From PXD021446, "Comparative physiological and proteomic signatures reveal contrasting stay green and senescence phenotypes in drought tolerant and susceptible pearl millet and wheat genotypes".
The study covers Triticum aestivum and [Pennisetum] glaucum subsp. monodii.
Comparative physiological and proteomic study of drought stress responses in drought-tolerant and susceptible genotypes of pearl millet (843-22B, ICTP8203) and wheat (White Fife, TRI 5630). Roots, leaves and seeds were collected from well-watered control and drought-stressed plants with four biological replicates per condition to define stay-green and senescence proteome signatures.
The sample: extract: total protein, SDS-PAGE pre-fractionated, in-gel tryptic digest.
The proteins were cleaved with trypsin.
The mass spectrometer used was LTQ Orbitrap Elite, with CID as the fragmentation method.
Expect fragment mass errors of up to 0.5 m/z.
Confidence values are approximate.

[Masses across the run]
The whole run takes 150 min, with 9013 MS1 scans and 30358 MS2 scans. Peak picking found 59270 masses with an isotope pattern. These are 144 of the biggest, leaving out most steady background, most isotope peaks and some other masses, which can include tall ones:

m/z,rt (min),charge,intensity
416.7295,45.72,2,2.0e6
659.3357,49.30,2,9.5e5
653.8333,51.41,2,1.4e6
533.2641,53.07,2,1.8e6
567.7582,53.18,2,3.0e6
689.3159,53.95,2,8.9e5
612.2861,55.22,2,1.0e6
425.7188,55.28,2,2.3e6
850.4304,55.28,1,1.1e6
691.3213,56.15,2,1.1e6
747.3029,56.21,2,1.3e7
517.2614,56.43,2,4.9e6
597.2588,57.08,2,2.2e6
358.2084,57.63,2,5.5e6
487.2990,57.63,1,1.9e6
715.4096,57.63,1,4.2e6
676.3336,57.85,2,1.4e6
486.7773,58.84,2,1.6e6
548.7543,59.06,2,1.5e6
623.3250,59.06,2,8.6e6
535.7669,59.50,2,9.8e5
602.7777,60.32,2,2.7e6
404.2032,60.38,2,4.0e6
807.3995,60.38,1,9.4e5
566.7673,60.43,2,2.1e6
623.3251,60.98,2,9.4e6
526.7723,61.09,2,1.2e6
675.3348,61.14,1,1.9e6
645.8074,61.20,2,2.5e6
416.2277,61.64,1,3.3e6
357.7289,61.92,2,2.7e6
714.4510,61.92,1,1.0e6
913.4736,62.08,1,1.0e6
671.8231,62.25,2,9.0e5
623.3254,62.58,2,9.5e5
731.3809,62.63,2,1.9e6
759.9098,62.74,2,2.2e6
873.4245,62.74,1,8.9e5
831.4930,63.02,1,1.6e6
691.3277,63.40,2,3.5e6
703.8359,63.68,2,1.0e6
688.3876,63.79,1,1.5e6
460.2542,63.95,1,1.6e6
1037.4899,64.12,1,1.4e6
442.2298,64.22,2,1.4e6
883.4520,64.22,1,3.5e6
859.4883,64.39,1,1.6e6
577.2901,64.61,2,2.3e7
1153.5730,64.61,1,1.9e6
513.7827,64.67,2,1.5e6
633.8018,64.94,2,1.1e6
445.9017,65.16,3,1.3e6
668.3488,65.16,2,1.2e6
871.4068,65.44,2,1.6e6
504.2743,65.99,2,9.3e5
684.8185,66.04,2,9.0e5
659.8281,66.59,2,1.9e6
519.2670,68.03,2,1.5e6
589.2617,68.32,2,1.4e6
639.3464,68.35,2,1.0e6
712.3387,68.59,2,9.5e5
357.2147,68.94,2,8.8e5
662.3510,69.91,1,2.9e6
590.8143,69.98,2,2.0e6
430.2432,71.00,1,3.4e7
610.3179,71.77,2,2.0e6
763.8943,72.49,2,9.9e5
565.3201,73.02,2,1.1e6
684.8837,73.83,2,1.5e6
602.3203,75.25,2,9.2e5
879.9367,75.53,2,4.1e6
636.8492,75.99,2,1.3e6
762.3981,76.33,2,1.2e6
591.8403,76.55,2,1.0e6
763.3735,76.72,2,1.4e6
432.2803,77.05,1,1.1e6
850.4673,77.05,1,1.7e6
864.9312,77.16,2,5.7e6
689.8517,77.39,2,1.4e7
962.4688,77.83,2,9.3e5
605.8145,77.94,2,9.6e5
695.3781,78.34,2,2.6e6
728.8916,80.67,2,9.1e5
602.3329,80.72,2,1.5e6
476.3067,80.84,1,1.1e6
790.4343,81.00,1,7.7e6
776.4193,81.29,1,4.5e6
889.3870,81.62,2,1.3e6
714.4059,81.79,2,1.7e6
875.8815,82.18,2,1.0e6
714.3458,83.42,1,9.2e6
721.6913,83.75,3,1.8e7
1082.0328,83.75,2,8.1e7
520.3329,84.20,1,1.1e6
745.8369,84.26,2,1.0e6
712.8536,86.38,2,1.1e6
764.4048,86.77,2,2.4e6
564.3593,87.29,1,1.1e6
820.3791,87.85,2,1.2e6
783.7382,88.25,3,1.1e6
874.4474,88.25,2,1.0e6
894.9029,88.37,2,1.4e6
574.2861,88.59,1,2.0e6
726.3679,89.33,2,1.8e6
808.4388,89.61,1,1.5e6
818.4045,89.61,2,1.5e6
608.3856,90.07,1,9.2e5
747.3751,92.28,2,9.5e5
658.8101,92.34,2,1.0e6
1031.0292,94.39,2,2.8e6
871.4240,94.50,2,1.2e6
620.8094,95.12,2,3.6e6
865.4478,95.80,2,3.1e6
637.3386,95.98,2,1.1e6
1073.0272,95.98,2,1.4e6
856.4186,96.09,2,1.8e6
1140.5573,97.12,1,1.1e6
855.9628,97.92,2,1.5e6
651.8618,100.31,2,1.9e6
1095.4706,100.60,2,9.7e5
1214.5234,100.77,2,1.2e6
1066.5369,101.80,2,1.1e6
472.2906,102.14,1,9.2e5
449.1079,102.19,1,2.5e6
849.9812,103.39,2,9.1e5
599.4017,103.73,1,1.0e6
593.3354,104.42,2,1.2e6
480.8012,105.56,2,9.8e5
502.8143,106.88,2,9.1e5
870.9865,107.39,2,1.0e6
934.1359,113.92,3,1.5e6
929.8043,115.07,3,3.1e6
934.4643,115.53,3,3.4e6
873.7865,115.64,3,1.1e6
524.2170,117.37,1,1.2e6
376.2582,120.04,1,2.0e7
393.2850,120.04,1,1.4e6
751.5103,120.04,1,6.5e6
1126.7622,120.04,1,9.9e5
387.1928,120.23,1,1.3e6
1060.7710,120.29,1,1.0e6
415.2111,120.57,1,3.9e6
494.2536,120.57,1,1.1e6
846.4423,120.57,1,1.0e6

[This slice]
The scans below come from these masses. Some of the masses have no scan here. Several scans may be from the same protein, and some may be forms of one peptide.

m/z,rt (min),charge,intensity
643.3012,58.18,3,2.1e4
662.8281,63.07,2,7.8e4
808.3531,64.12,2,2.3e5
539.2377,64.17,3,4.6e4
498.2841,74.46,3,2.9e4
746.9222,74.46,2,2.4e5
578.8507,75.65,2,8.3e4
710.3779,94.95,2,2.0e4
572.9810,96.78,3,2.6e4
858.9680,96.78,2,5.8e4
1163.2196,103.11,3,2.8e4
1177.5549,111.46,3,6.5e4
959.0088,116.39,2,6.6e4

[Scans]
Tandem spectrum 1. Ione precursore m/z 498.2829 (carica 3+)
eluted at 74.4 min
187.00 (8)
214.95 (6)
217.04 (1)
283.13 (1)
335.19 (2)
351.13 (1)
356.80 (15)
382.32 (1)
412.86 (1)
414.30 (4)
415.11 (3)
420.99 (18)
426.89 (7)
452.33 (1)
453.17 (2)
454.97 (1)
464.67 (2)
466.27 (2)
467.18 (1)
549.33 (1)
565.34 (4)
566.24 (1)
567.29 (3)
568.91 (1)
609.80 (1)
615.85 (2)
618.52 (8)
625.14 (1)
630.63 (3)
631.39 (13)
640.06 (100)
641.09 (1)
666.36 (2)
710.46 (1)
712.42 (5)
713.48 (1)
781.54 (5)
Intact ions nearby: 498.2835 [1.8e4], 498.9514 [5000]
Likeliest peptide: TLPGPVTDPSK[Carbamyl]LPK - 80%
Peaks accounted for: 640.06 is y12++, 420.99 is y12-H2O+++, 356.80 is y6++, 187.00 is a2, 214.95 is b2, 712.42 is y6, 781.54 is b8, 414.30 is y7++, 565.34 is b6, 566.24 is b6 13C, 713.48 is y6 13C

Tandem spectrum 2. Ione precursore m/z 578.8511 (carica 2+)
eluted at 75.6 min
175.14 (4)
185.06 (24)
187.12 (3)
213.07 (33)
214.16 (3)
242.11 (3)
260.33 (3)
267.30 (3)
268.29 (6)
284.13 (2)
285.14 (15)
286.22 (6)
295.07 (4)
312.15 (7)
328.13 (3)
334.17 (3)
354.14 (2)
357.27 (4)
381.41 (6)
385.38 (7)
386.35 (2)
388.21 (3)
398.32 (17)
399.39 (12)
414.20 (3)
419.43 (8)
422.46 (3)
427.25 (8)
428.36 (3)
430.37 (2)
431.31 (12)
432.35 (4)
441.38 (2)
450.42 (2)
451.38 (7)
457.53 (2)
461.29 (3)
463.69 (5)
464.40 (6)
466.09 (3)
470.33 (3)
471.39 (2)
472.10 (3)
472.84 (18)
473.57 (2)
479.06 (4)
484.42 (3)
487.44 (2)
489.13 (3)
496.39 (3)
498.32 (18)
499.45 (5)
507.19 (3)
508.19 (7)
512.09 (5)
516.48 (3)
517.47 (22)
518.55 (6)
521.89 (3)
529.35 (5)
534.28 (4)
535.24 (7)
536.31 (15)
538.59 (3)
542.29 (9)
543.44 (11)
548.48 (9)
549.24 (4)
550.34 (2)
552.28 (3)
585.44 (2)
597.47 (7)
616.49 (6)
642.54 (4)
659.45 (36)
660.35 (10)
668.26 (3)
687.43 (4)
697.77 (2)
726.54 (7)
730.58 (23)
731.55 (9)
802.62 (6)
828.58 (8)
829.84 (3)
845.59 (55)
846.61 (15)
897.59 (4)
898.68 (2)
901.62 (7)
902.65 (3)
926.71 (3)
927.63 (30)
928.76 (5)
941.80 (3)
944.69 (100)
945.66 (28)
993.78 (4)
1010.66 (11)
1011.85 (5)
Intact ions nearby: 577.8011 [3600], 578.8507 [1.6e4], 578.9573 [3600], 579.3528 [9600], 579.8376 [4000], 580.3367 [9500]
Likeliest peptide: VIVDAVEK[Carbamyl]LK - 90%
Peaks accounted for: 944.69 is y8, 845.59 is y7, 659.45 is y5, 213.07 is b2, 945.66 is y8 13C, 185.06 is a2, 730.58 is y6, 472.84 is y8++, 498.32 is b5, 846.61 is y7 13C, 431.31 is y3, 543.44 is y4-NH3, 1010.66 is b9, 660.35 is y5 13C, 542.29 is y4-H2O, 731.55 is y6 13C, 427.25 is b4, 828.58 is y7-NH3, 726.54 is b7, 597.47 is b6, 499.45 is b5 13C, 1011.85 is b9 13C, 432.35 is y3 13C, 897.59 is b8, 260.33 is y2, 428.36 is b4 13C, 898.68 is b8 13C

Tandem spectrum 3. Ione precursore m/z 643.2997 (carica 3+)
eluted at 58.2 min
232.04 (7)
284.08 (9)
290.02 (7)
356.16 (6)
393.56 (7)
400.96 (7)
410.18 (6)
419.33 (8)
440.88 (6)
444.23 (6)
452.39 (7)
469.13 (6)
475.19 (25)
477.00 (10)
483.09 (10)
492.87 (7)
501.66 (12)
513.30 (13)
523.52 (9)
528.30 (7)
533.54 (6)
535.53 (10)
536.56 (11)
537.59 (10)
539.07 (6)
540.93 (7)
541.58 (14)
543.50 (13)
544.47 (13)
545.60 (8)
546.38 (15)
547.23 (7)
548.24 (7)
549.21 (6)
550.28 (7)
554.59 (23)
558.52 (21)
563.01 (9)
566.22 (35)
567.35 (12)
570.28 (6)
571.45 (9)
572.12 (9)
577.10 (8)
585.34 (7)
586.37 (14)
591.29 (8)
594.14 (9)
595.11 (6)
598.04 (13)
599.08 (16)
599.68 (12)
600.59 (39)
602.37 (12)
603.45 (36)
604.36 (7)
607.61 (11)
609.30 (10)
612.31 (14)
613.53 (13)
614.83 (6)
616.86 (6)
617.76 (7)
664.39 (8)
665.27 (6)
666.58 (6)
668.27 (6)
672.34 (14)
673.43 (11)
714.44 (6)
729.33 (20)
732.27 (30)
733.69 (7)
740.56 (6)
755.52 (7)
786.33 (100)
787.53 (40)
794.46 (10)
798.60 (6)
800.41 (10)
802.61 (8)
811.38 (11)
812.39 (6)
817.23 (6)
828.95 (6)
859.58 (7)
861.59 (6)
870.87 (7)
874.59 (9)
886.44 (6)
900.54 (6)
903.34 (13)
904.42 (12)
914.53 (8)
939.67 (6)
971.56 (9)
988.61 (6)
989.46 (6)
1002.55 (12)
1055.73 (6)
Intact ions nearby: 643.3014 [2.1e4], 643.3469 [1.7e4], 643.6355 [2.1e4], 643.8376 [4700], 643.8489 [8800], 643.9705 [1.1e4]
Likeliest peptide: VGRETEQNGK[Carbamyl]GYFEDR - 90%
Peaks accounted for: 786.33 is y6, 787.53 is y6 13C, 600.59 is b11++, 566.22 is y4, 729.33 is y5, 672.34 is b6, 567.35 is y4 13C, 800.41 is b7, 563.01 is b10-H2O++, 572.12 is b10++, 971.56 is b9, 419.33 is y3, 914.53 is b8, 548.24 is y4-H2O, 755.52 is b13++

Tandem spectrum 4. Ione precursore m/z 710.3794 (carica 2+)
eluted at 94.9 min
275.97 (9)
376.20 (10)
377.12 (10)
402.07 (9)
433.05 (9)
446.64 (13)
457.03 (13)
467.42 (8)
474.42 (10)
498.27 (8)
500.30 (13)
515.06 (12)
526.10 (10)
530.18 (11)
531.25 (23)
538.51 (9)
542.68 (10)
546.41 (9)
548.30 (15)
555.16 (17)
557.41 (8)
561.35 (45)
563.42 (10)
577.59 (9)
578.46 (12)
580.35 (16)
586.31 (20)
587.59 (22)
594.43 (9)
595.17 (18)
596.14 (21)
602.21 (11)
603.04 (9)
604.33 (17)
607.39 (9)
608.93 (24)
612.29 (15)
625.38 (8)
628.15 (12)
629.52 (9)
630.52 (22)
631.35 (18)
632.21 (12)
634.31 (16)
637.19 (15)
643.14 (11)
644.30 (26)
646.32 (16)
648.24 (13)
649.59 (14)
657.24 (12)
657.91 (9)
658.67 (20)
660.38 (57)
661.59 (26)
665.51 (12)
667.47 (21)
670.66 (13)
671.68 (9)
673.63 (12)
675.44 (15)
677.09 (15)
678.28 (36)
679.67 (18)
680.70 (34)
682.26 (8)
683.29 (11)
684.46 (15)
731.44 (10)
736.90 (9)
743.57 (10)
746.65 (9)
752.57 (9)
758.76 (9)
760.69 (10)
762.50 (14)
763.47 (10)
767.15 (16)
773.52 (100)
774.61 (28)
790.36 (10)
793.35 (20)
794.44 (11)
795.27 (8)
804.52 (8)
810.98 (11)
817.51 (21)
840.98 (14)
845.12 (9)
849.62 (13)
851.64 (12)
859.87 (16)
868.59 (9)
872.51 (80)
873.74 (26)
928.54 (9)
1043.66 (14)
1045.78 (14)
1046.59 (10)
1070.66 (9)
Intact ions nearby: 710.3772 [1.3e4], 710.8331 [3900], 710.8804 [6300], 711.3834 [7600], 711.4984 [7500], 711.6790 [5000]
Likeliest peptide: DGGFK[Carbamyl]VIVDAVEK - 90%
Peaks accounted for: 773.52 is y7, 872.51 is y8, 660.38 is y6, 561.35 is y5, 774.61 is y7 13C, 531.25 is b5-NH3, 548.30 is b5, 1043.66 is y9, 530.18 is b5-H2O, 377.12 is b4

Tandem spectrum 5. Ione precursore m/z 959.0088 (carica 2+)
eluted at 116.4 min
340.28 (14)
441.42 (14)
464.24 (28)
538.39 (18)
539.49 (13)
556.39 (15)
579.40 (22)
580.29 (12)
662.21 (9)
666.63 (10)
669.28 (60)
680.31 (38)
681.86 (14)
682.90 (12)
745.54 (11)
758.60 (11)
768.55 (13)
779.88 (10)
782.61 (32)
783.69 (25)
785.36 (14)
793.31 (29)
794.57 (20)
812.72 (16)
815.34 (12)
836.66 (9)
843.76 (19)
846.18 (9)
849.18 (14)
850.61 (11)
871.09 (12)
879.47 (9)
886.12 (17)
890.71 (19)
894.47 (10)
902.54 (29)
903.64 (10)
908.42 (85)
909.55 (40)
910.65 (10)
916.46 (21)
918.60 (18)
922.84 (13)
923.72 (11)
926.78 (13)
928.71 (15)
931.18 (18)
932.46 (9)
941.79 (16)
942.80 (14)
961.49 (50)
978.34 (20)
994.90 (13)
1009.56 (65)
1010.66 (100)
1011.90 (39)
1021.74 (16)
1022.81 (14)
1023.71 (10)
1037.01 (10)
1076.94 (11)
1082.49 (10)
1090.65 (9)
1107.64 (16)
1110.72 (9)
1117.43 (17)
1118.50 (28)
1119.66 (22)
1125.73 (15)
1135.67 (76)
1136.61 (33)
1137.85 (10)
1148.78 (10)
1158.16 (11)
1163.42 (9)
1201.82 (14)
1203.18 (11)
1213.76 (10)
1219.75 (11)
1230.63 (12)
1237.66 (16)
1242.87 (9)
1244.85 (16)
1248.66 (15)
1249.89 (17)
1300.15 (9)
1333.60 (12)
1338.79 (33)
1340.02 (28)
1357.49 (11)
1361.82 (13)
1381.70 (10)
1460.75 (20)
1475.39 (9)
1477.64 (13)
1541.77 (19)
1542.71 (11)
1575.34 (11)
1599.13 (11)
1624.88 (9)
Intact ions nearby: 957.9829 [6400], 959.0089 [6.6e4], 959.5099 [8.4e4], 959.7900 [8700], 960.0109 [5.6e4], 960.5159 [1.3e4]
Likeliest peptide: [Acetyl]-ALLTDLLNLDLTDSTEK - 99%
Peaks accounted for: 908.42 is y8, 1135.67 is y10, 1009.56 is b9, 669.28 is b6, 909.55 is y8 13C, 680.31 is y6, 1338.79 is b12, 1136.61 is y10 13C, 782.61 is b7, 793.31 is y7, 902.54 is y16++, 464.24 is y4, 579.40 is y5, 538.39 is b5-H2O, 1237.66 is b11, 1107.64 is b10-NH3, 556.39 is b5, 1248.66 is y11, 340.28 is b3, 441.42 is b4, 1361.82 is y12, 1230.63 is y11-H2O, 1219.75 is b11-H2O, 846.18 is y15++, 1624.88 is b15-NH3, 879.47 is b8-NH3

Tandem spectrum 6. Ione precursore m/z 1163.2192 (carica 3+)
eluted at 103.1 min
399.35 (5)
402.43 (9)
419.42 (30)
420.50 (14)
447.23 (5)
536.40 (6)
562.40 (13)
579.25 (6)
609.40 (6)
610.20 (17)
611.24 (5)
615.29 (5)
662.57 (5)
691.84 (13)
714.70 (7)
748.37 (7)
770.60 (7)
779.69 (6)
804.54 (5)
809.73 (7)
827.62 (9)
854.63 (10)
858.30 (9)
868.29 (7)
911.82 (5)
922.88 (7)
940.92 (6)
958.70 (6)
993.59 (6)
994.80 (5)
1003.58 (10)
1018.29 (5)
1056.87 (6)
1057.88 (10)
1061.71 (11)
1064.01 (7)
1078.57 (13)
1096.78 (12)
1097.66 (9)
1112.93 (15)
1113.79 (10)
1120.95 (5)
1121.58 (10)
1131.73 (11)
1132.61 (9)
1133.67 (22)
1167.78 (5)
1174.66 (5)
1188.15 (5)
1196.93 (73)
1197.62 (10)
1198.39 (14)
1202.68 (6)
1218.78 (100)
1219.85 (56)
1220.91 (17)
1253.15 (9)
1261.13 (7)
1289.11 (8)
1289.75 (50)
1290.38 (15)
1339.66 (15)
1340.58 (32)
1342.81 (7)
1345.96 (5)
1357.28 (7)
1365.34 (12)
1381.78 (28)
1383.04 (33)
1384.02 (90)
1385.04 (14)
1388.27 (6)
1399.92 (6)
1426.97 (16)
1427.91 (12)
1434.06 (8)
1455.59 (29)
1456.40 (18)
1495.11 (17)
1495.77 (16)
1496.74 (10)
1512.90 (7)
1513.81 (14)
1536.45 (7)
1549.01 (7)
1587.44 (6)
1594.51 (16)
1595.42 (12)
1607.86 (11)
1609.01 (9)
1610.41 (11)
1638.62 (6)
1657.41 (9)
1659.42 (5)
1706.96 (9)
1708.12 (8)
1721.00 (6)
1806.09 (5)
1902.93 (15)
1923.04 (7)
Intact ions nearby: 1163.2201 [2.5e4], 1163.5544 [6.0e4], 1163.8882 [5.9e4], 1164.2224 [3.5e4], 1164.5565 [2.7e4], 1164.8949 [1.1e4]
Likeliest peptide: WNYDGSSTGQAPGEDSEVILYPQAIFKDPFR - 98%
Peaks accounted for: 1218.78 is y10, 1196.93 is y21++, 1219.85 is y10 13C, 1383.04 is y25++, 1340.58 is b25++, 419.42 is y3, 1455.59 is y27++, 1381.78 is y11, 1495.11 is y12, 610.20 is y10++, 1594.51 is y29++, 1426.97 is y26++, 1112.93 is y19++, 1339.66 is y24++, 1078.57 is b10-H2O, 562.40 is b4-NH3, 1096.78 is b10, 1607.86 is y13, 1121.58 is y9, 1097.66 is b10 13C, 1706.96 is y14, 1609.01 is y13 13C, 1657.41 is b30++, 1708.12 is y14 13C, 1923.04 is y16, 809.73 is y6, 1512.90 is y28++, 579.25 is b4, 993.59 is y8, 940.92 is b18++, 662.57 is y5, 447.23 is b3-NH3, 804.54 is y13++, 1167.78 is b11

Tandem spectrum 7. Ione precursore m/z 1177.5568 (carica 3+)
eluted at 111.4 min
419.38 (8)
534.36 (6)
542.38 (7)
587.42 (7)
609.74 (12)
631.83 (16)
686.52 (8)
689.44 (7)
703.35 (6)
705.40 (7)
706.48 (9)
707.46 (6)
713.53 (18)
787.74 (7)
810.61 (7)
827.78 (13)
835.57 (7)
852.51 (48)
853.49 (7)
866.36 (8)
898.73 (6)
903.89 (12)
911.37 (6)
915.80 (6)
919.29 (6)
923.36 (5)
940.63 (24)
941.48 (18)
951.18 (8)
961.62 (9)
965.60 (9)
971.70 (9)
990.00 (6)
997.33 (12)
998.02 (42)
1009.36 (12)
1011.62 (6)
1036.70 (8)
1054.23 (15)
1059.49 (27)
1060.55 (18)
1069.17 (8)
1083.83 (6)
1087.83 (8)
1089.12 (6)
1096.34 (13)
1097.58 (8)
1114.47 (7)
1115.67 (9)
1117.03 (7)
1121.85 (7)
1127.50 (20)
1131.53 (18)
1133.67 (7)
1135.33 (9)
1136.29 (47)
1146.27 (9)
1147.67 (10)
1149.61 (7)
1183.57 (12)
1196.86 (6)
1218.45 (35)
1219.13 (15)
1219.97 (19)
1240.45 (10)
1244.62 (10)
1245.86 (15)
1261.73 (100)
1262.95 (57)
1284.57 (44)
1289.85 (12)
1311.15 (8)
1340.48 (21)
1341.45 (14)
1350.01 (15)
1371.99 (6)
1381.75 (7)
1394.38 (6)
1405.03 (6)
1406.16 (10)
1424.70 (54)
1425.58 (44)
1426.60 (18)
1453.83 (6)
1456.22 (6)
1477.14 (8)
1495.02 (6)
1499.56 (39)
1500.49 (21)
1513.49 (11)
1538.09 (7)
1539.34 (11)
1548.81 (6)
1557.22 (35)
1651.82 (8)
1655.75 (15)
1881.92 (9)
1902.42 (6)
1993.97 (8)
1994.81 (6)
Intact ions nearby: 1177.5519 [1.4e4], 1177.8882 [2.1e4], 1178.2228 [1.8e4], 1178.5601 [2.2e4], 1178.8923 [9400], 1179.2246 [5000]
Against scan 6, the neutral mass is about 43.01 Da heavier. Shared peaks include that scan's b10, b25++ and y3. Shifted by that mass, divided by the ion's charge: scan 6's y6 to 852.51, y8 to 1036.70, y10 to 1261.73, y11 to 1424.70, y21++ to 1218.45.
Likeliest peptide: WNYDGSSTGQAPGEDSEVILYPQAIFK[Carbamyl]DPFR - 90%
Peaks accounted for: 1261.73 is y10, 1424.70 is y11, 852.51 is y6, 1425.58 is y11 13C, 1499.56 is b27++, 1218.45 is y21++, 1340.48 is b25++, 1054.23 is b20++, 1096.34 is b10, 997.33 is b19++, 1244.62 is y10-NH3, 1147.67 is y9-NH3, 965.60 is y7, 1115.67 is y30+++, 1036.70 is y8, 1993.97 is b19, 419.38 is y3, 1477.14 is y27++, 835.57 is y6-NH3, 1149.61 is b11-H2O, 853.49 is y6 13C, 911.37 is b8, 1994.81 is b19 13C, 534.36 is y4

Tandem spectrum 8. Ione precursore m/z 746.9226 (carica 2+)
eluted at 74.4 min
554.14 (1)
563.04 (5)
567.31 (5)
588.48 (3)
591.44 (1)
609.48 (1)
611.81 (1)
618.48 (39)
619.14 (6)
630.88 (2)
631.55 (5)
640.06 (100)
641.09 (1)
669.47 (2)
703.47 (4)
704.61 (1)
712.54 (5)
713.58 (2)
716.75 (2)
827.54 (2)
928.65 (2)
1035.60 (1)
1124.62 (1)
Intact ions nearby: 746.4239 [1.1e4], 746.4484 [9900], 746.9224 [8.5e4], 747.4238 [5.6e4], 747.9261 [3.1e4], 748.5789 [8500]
Likeliest peptide: TLPGPVTDPSKLPK[Carbamyl] - 20%; or TLPGPVTDPSK[Carbamyl]LPK - 15%
Fragments explained for the leading candidate: 640.06 is y12++, 712.54 is y6, 563.04 is y10++, 928.65 is y8, 827.54 is y7, 713.58 is y6 13C

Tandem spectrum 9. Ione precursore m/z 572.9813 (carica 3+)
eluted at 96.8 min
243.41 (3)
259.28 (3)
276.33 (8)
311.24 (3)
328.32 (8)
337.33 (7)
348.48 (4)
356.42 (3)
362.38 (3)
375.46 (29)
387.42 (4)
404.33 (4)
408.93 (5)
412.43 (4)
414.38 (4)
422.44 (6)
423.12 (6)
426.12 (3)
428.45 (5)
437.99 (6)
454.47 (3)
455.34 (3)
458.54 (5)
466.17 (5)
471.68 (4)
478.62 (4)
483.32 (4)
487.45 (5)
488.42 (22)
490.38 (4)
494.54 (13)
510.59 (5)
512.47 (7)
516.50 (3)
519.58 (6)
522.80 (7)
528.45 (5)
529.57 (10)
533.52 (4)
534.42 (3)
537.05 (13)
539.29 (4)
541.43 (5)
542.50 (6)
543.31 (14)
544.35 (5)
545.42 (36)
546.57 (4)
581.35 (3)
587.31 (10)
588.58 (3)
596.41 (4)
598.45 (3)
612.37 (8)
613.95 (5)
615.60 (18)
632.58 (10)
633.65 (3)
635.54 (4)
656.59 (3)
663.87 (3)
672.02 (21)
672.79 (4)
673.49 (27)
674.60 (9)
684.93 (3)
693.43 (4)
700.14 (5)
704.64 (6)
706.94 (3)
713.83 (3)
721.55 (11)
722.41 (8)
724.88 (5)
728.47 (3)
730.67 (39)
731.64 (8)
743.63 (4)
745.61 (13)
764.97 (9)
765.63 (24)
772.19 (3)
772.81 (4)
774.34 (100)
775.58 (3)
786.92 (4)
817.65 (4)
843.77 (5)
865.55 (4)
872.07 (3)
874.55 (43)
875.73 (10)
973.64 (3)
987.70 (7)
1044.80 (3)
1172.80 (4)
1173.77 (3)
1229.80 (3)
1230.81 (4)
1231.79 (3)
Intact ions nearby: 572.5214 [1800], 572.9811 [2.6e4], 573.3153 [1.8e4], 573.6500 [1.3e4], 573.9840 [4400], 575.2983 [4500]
Likeliest peptide: AVFGDAALELGQGLVTR - 99%
Peaks accounted for: 774.34 is y15++, 874.55 is b9, 730.67 is y7, 545.42 is y5, 375.46 is y3 or b4, 673.49 is y6, 488.42 is y4, 672.02 is y13++ or b14++, 615.60 is b13++, 543.31 is y10++ or b6-H2O, 745.61 is b8, 494.54 is b10++, 721.55 is b15++, 632.58 is b7, 875.73 is b9 13C, 674.60 is y6 13C, 731.64 is y7 13C, 276.33 is y2, 987.70 is b10, 843.77 is y8, 1172.80 is b12, 546.57 is y5 13C, 490.38 is b5, 633.65 is b7 13C, 1229.80 is b13, 1044.80 is b11, 1173.77 is b12 13C

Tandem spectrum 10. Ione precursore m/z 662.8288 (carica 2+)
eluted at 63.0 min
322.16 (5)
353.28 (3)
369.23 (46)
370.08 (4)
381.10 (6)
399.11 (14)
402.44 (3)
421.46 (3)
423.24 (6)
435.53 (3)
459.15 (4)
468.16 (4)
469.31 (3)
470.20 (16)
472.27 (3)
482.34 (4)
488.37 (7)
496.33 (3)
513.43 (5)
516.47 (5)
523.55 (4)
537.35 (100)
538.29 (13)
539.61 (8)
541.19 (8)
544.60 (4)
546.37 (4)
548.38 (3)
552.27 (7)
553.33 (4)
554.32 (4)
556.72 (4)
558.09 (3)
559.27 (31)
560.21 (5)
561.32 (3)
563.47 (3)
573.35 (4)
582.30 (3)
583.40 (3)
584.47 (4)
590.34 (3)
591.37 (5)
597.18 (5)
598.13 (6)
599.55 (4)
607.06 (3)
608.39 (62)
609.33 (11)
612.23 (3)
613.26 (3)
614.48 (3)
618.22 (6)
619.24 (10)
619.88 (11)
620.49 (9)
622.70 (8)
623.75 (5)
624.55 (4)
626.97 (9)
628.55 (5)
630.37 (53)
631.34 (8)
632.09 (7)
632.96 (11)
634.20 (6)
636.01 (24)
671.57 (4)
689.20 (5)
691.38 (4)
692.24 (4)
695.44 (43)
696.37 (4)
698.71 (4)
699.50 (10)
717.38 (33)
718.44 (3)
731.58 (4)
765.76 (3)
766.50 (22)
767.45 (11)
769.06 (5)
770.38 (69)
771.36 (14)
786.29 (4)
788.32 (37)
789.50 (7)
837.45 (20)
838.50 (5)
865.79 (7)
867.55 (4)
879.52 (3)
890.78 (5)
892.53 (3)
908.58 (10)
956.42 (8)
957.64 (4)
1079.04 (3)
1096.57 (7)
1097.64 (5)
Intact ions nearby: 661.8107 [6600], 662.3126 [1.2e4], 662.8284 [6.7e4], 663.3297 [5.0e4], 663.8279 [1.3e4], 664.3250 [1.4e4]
Likeliest peptide: [Acetyl]-GDTTAAASAPAPPR - 99%
Peaks accounted for: 537.35 is y5, 770.38 is b9-H2O, 608.39 is y6, 630.37 is b7, 369.23 is y3, 695.44 is y7, 788.32 is b9, 717.38 is b8, 559.27 is b6, 766.50 is y8, 837.45 is y9, 470.20 is b5-H2O, 399.11 is b4-H2O, 771.36 is b9-H2O 13C, 538.29 is y5 13C, 767.45 is y8 13C, 609.33 is y6 13C, 908.58 is y10, 541.19 is b6-H2O, 956.42 is b11, 631.34 is b7 13C, 789.50 is b9 13C, 423.24 is y4-NH3, 591.37 is y6-NH3, 560.21 is b6 13C, 838.50 is y9 13C, 370.08 is y3 13C, 696.37 is y7 13C, 718.44 is b8 13C, 590.34 is y6-H2O

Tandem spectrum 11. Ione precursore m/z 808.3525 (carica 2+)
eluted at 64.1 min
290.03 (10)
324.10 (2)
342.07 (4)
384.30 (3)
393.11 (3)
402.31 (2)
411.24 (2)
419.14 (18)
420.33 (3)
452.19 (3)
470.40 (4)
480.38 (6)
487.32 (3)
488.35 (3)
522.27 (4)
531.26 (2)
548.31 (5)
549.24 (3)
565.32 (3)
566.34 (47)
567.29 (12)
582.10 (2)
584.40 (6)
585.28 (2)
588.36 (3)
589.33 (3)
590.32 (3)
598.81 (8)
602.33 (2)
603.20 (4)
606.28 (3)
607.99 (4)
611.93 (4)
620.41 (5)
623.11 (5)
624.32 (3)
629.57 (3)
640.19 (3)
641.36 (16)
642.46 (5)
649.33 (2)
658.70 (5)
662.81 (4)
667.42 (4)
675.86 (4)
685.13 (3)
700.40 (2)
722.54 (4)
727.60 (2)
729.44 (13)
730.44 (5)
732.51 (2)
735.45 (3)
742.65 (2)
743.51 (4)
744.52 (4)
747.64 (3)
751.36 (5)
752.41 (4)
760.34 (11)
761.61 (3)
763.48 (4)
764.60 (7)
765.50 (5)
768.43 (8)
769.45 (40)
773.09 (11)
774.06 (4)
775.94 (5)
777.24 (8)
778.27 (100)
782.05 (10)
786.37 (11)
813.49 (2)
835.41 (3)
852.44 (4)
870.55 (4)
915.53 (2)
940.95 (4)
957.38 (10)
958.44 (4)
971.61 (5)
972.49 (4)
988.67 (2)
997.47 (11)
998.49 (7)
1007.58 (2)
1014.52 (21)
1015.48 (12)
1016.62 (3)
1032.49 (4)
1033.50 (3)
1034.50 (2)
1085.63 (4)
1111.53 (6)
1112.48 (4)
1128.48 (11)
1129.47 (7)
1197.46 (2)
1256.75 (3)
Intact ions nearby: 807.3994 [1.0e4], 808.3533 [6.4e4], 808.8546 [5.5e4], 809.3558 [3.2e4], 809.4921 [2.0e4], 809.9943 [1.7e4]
Relative to scan 3, this peptide measures about 312.19 Da lighter. Recurring here: scan 3's y3, y4, y5 and y6. Moved by the same mass: scan 3's b8 to 602.33 (b5 here).
Likeliest peptide: ETEQNGK[Carbamyl]GYFEDR - 90%
Peaks accounted for: 566.34 is y4, 769.45 is y6-NH3, 1014.52 is y8, 419.14 is y3, 641.36 is b6-H2O, 729.44 is y5, 1015.48 is y8 13C, 567.29 is y4 13C, 1128.48 is y9, 997.47 is y8-NH3, 786.37 is y6, 290.03 is y2, 957.38 is y7, 768.43 is y6-H2O, 1129.47 is y9 13C, 998.49 is y8-NH3 13C, 1111.53 is y9-NH3, 642.46 is b6-H2O 13C, 730.44 is y5 13C, 1032.49 is b9-H2O, 1112.48 is y9-NH3 13C, 958.44 is y7 13C, 342.07 is b3-H2O, 420.33 is y3 13C, 602.33 is b5, 1197.46 is b10

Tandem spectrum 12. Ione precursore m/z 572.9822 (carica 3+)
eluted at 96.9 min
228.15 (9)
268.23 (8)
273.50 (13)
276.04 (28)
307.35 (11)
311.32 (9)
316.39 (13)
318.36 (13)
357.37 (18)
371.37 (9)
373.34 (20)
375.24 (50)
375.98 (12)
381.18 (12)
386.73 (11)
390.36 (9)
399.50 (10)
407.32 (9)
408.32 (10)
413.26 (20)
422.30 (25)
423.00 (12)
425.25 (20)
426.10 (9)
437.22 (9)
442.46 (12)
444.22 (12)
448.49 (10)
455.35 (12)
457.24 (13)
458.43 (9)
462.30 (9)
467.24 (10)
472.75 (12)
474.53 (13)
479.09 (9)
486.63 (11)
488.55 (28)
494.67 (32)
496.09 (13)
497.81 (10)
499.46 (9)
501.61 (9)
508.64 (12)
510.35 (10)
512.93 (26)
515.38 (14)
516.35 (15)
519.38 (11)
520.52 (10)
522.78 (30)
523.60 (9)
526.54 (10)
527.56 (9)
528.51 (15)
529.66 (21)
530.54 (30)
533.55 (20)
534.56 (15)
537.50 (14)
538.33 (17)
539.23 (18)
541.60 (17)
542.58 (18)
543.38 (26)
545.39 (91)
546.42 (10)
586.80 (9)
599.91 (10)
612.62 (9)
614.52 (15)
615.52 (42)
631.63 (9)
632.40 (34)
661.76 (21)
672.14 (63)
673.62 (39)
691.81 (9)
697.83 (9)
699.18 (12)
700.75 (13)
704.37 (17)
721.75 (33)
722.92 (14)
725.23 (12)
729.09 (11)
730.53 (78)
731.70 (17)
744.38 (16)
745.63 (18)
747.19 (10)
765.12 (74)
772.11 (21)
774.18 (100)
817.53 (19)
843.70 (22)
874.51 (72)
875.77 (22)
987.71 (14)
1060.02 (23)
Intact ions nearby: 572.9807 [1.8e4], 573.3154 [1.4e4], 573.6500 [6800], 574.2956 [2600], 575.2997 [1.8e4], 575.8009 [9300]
The same precursor as scan 9 and at about the same time. Recurring here: scan 9's b13++, b15++, y4, y5, y6, y7, y8 and y15++.
Likeliest peptide: AVFGDAALELGQGLVTR - 99%
Peaks accounted for: 774.18 is y15++, 545.39 is y5, 730.53 is y7, 874.51 is b9, 672.14 is y13++ or b14++, 375.24 is y3 or b4, 615.52 is b13++, 673.62 is y6, 632.40 is b7, 721.75 is b15++, 494.67 is b10++, 488.55 is y4, 543.38 is y10++ or b6-H2O, 422.30 is y8++, 843.70 is y8, 772.11 is b16++, 373.34 is b8++, 731.70 is y7 13C, 614.52 is y12++ or b7-H2O, 987.71 is b10, 700.75 is y14++, 318.36 is b3, 546.42 is y5 13C

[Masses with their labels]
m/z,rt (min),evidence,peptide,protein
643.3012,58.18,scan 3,VGRETEQNGK[Carbamyl]GYFEDR,Glutamine synthetase (Q45NB7)
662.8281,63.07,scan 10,[Acetyl]-GDTTAAASAPAPPR,Cytokinin riboside 5'-monophosphate phosphoribohydrolase (A0A9R1F6A4)
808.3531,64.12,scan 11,ETEQNGK[Carbamyl]GYFEDR,Glutamine synthetase (Q45NB7)
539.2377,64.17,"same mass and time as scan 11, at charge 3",ETEQNGK[Carbamyl]GYFEDR,Glutamine synthetase (Q45NB7)
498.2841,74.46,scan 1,TLPGPVTDPSK[Carbamyl]LPK (uncertain),"Glutamine synthetase (Q45NB7), if the peptide is right"
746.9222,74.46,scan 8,TLPGPVTDPSKLPK[Carbamyl] (only a guess),"Glutamine synthetase (Q45NB7), if the peptide is right"
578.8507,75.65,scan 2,VIVDAVEK[Carbamyl]LK,Glutamine synthetase (Q45NB7)
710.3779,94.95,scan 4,DGGFK[Carbamyl]VIVDAVEK,Glutamine synthetase (Q45NB7)
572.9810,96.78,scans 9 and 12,AVFGDAALELGQGLVTR,Cytokinin riboside 5'-monophosphate phosphoribohydrolase (A0A9R1F6A4)
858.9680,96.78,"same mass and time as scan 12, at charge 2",AVFGDAALELGQGLVTR,Cytokinin riboside 5'-monophosphate phosphoribohydrolase (A0A9R1F6A4)
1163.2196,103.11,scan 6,WNYDGSSTGQAPGEDSEVILYPQAIFKDPFR,Glutamine synthetase (Q45NB7)
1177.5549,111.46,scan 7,WNYDGSSTGQAPGEDSEVILYPQAIFK[Carbamyl]DPFR,Glutamine synthetase (Q45NB7)
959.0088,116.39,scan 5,[Acetyl]-ALLTDLLNLDLTDSTEK,Glutamine synthetase (Q45NB7)

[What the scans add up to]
- Scans 2, 3, 4, 5, 6, 7 and 11: 6 peptides of Glutamine synthetase (LOC123128319, Q45NB7, Triticum aestivum). These scans cover residues 2-18, 53-83, 260-274 and 317-332 of its 356 residues. Scans 1 and 8 may belong here too.
- Scans 9, 10 and 12: 2 peptides of Cytokinin riboside 5'-monophosphate phosphoribohydrolase (CFC21_035795, A0A9R1F6A4, Triticum aestivum). These scans cover residues 2-15 and 32-48 of its 229 residues.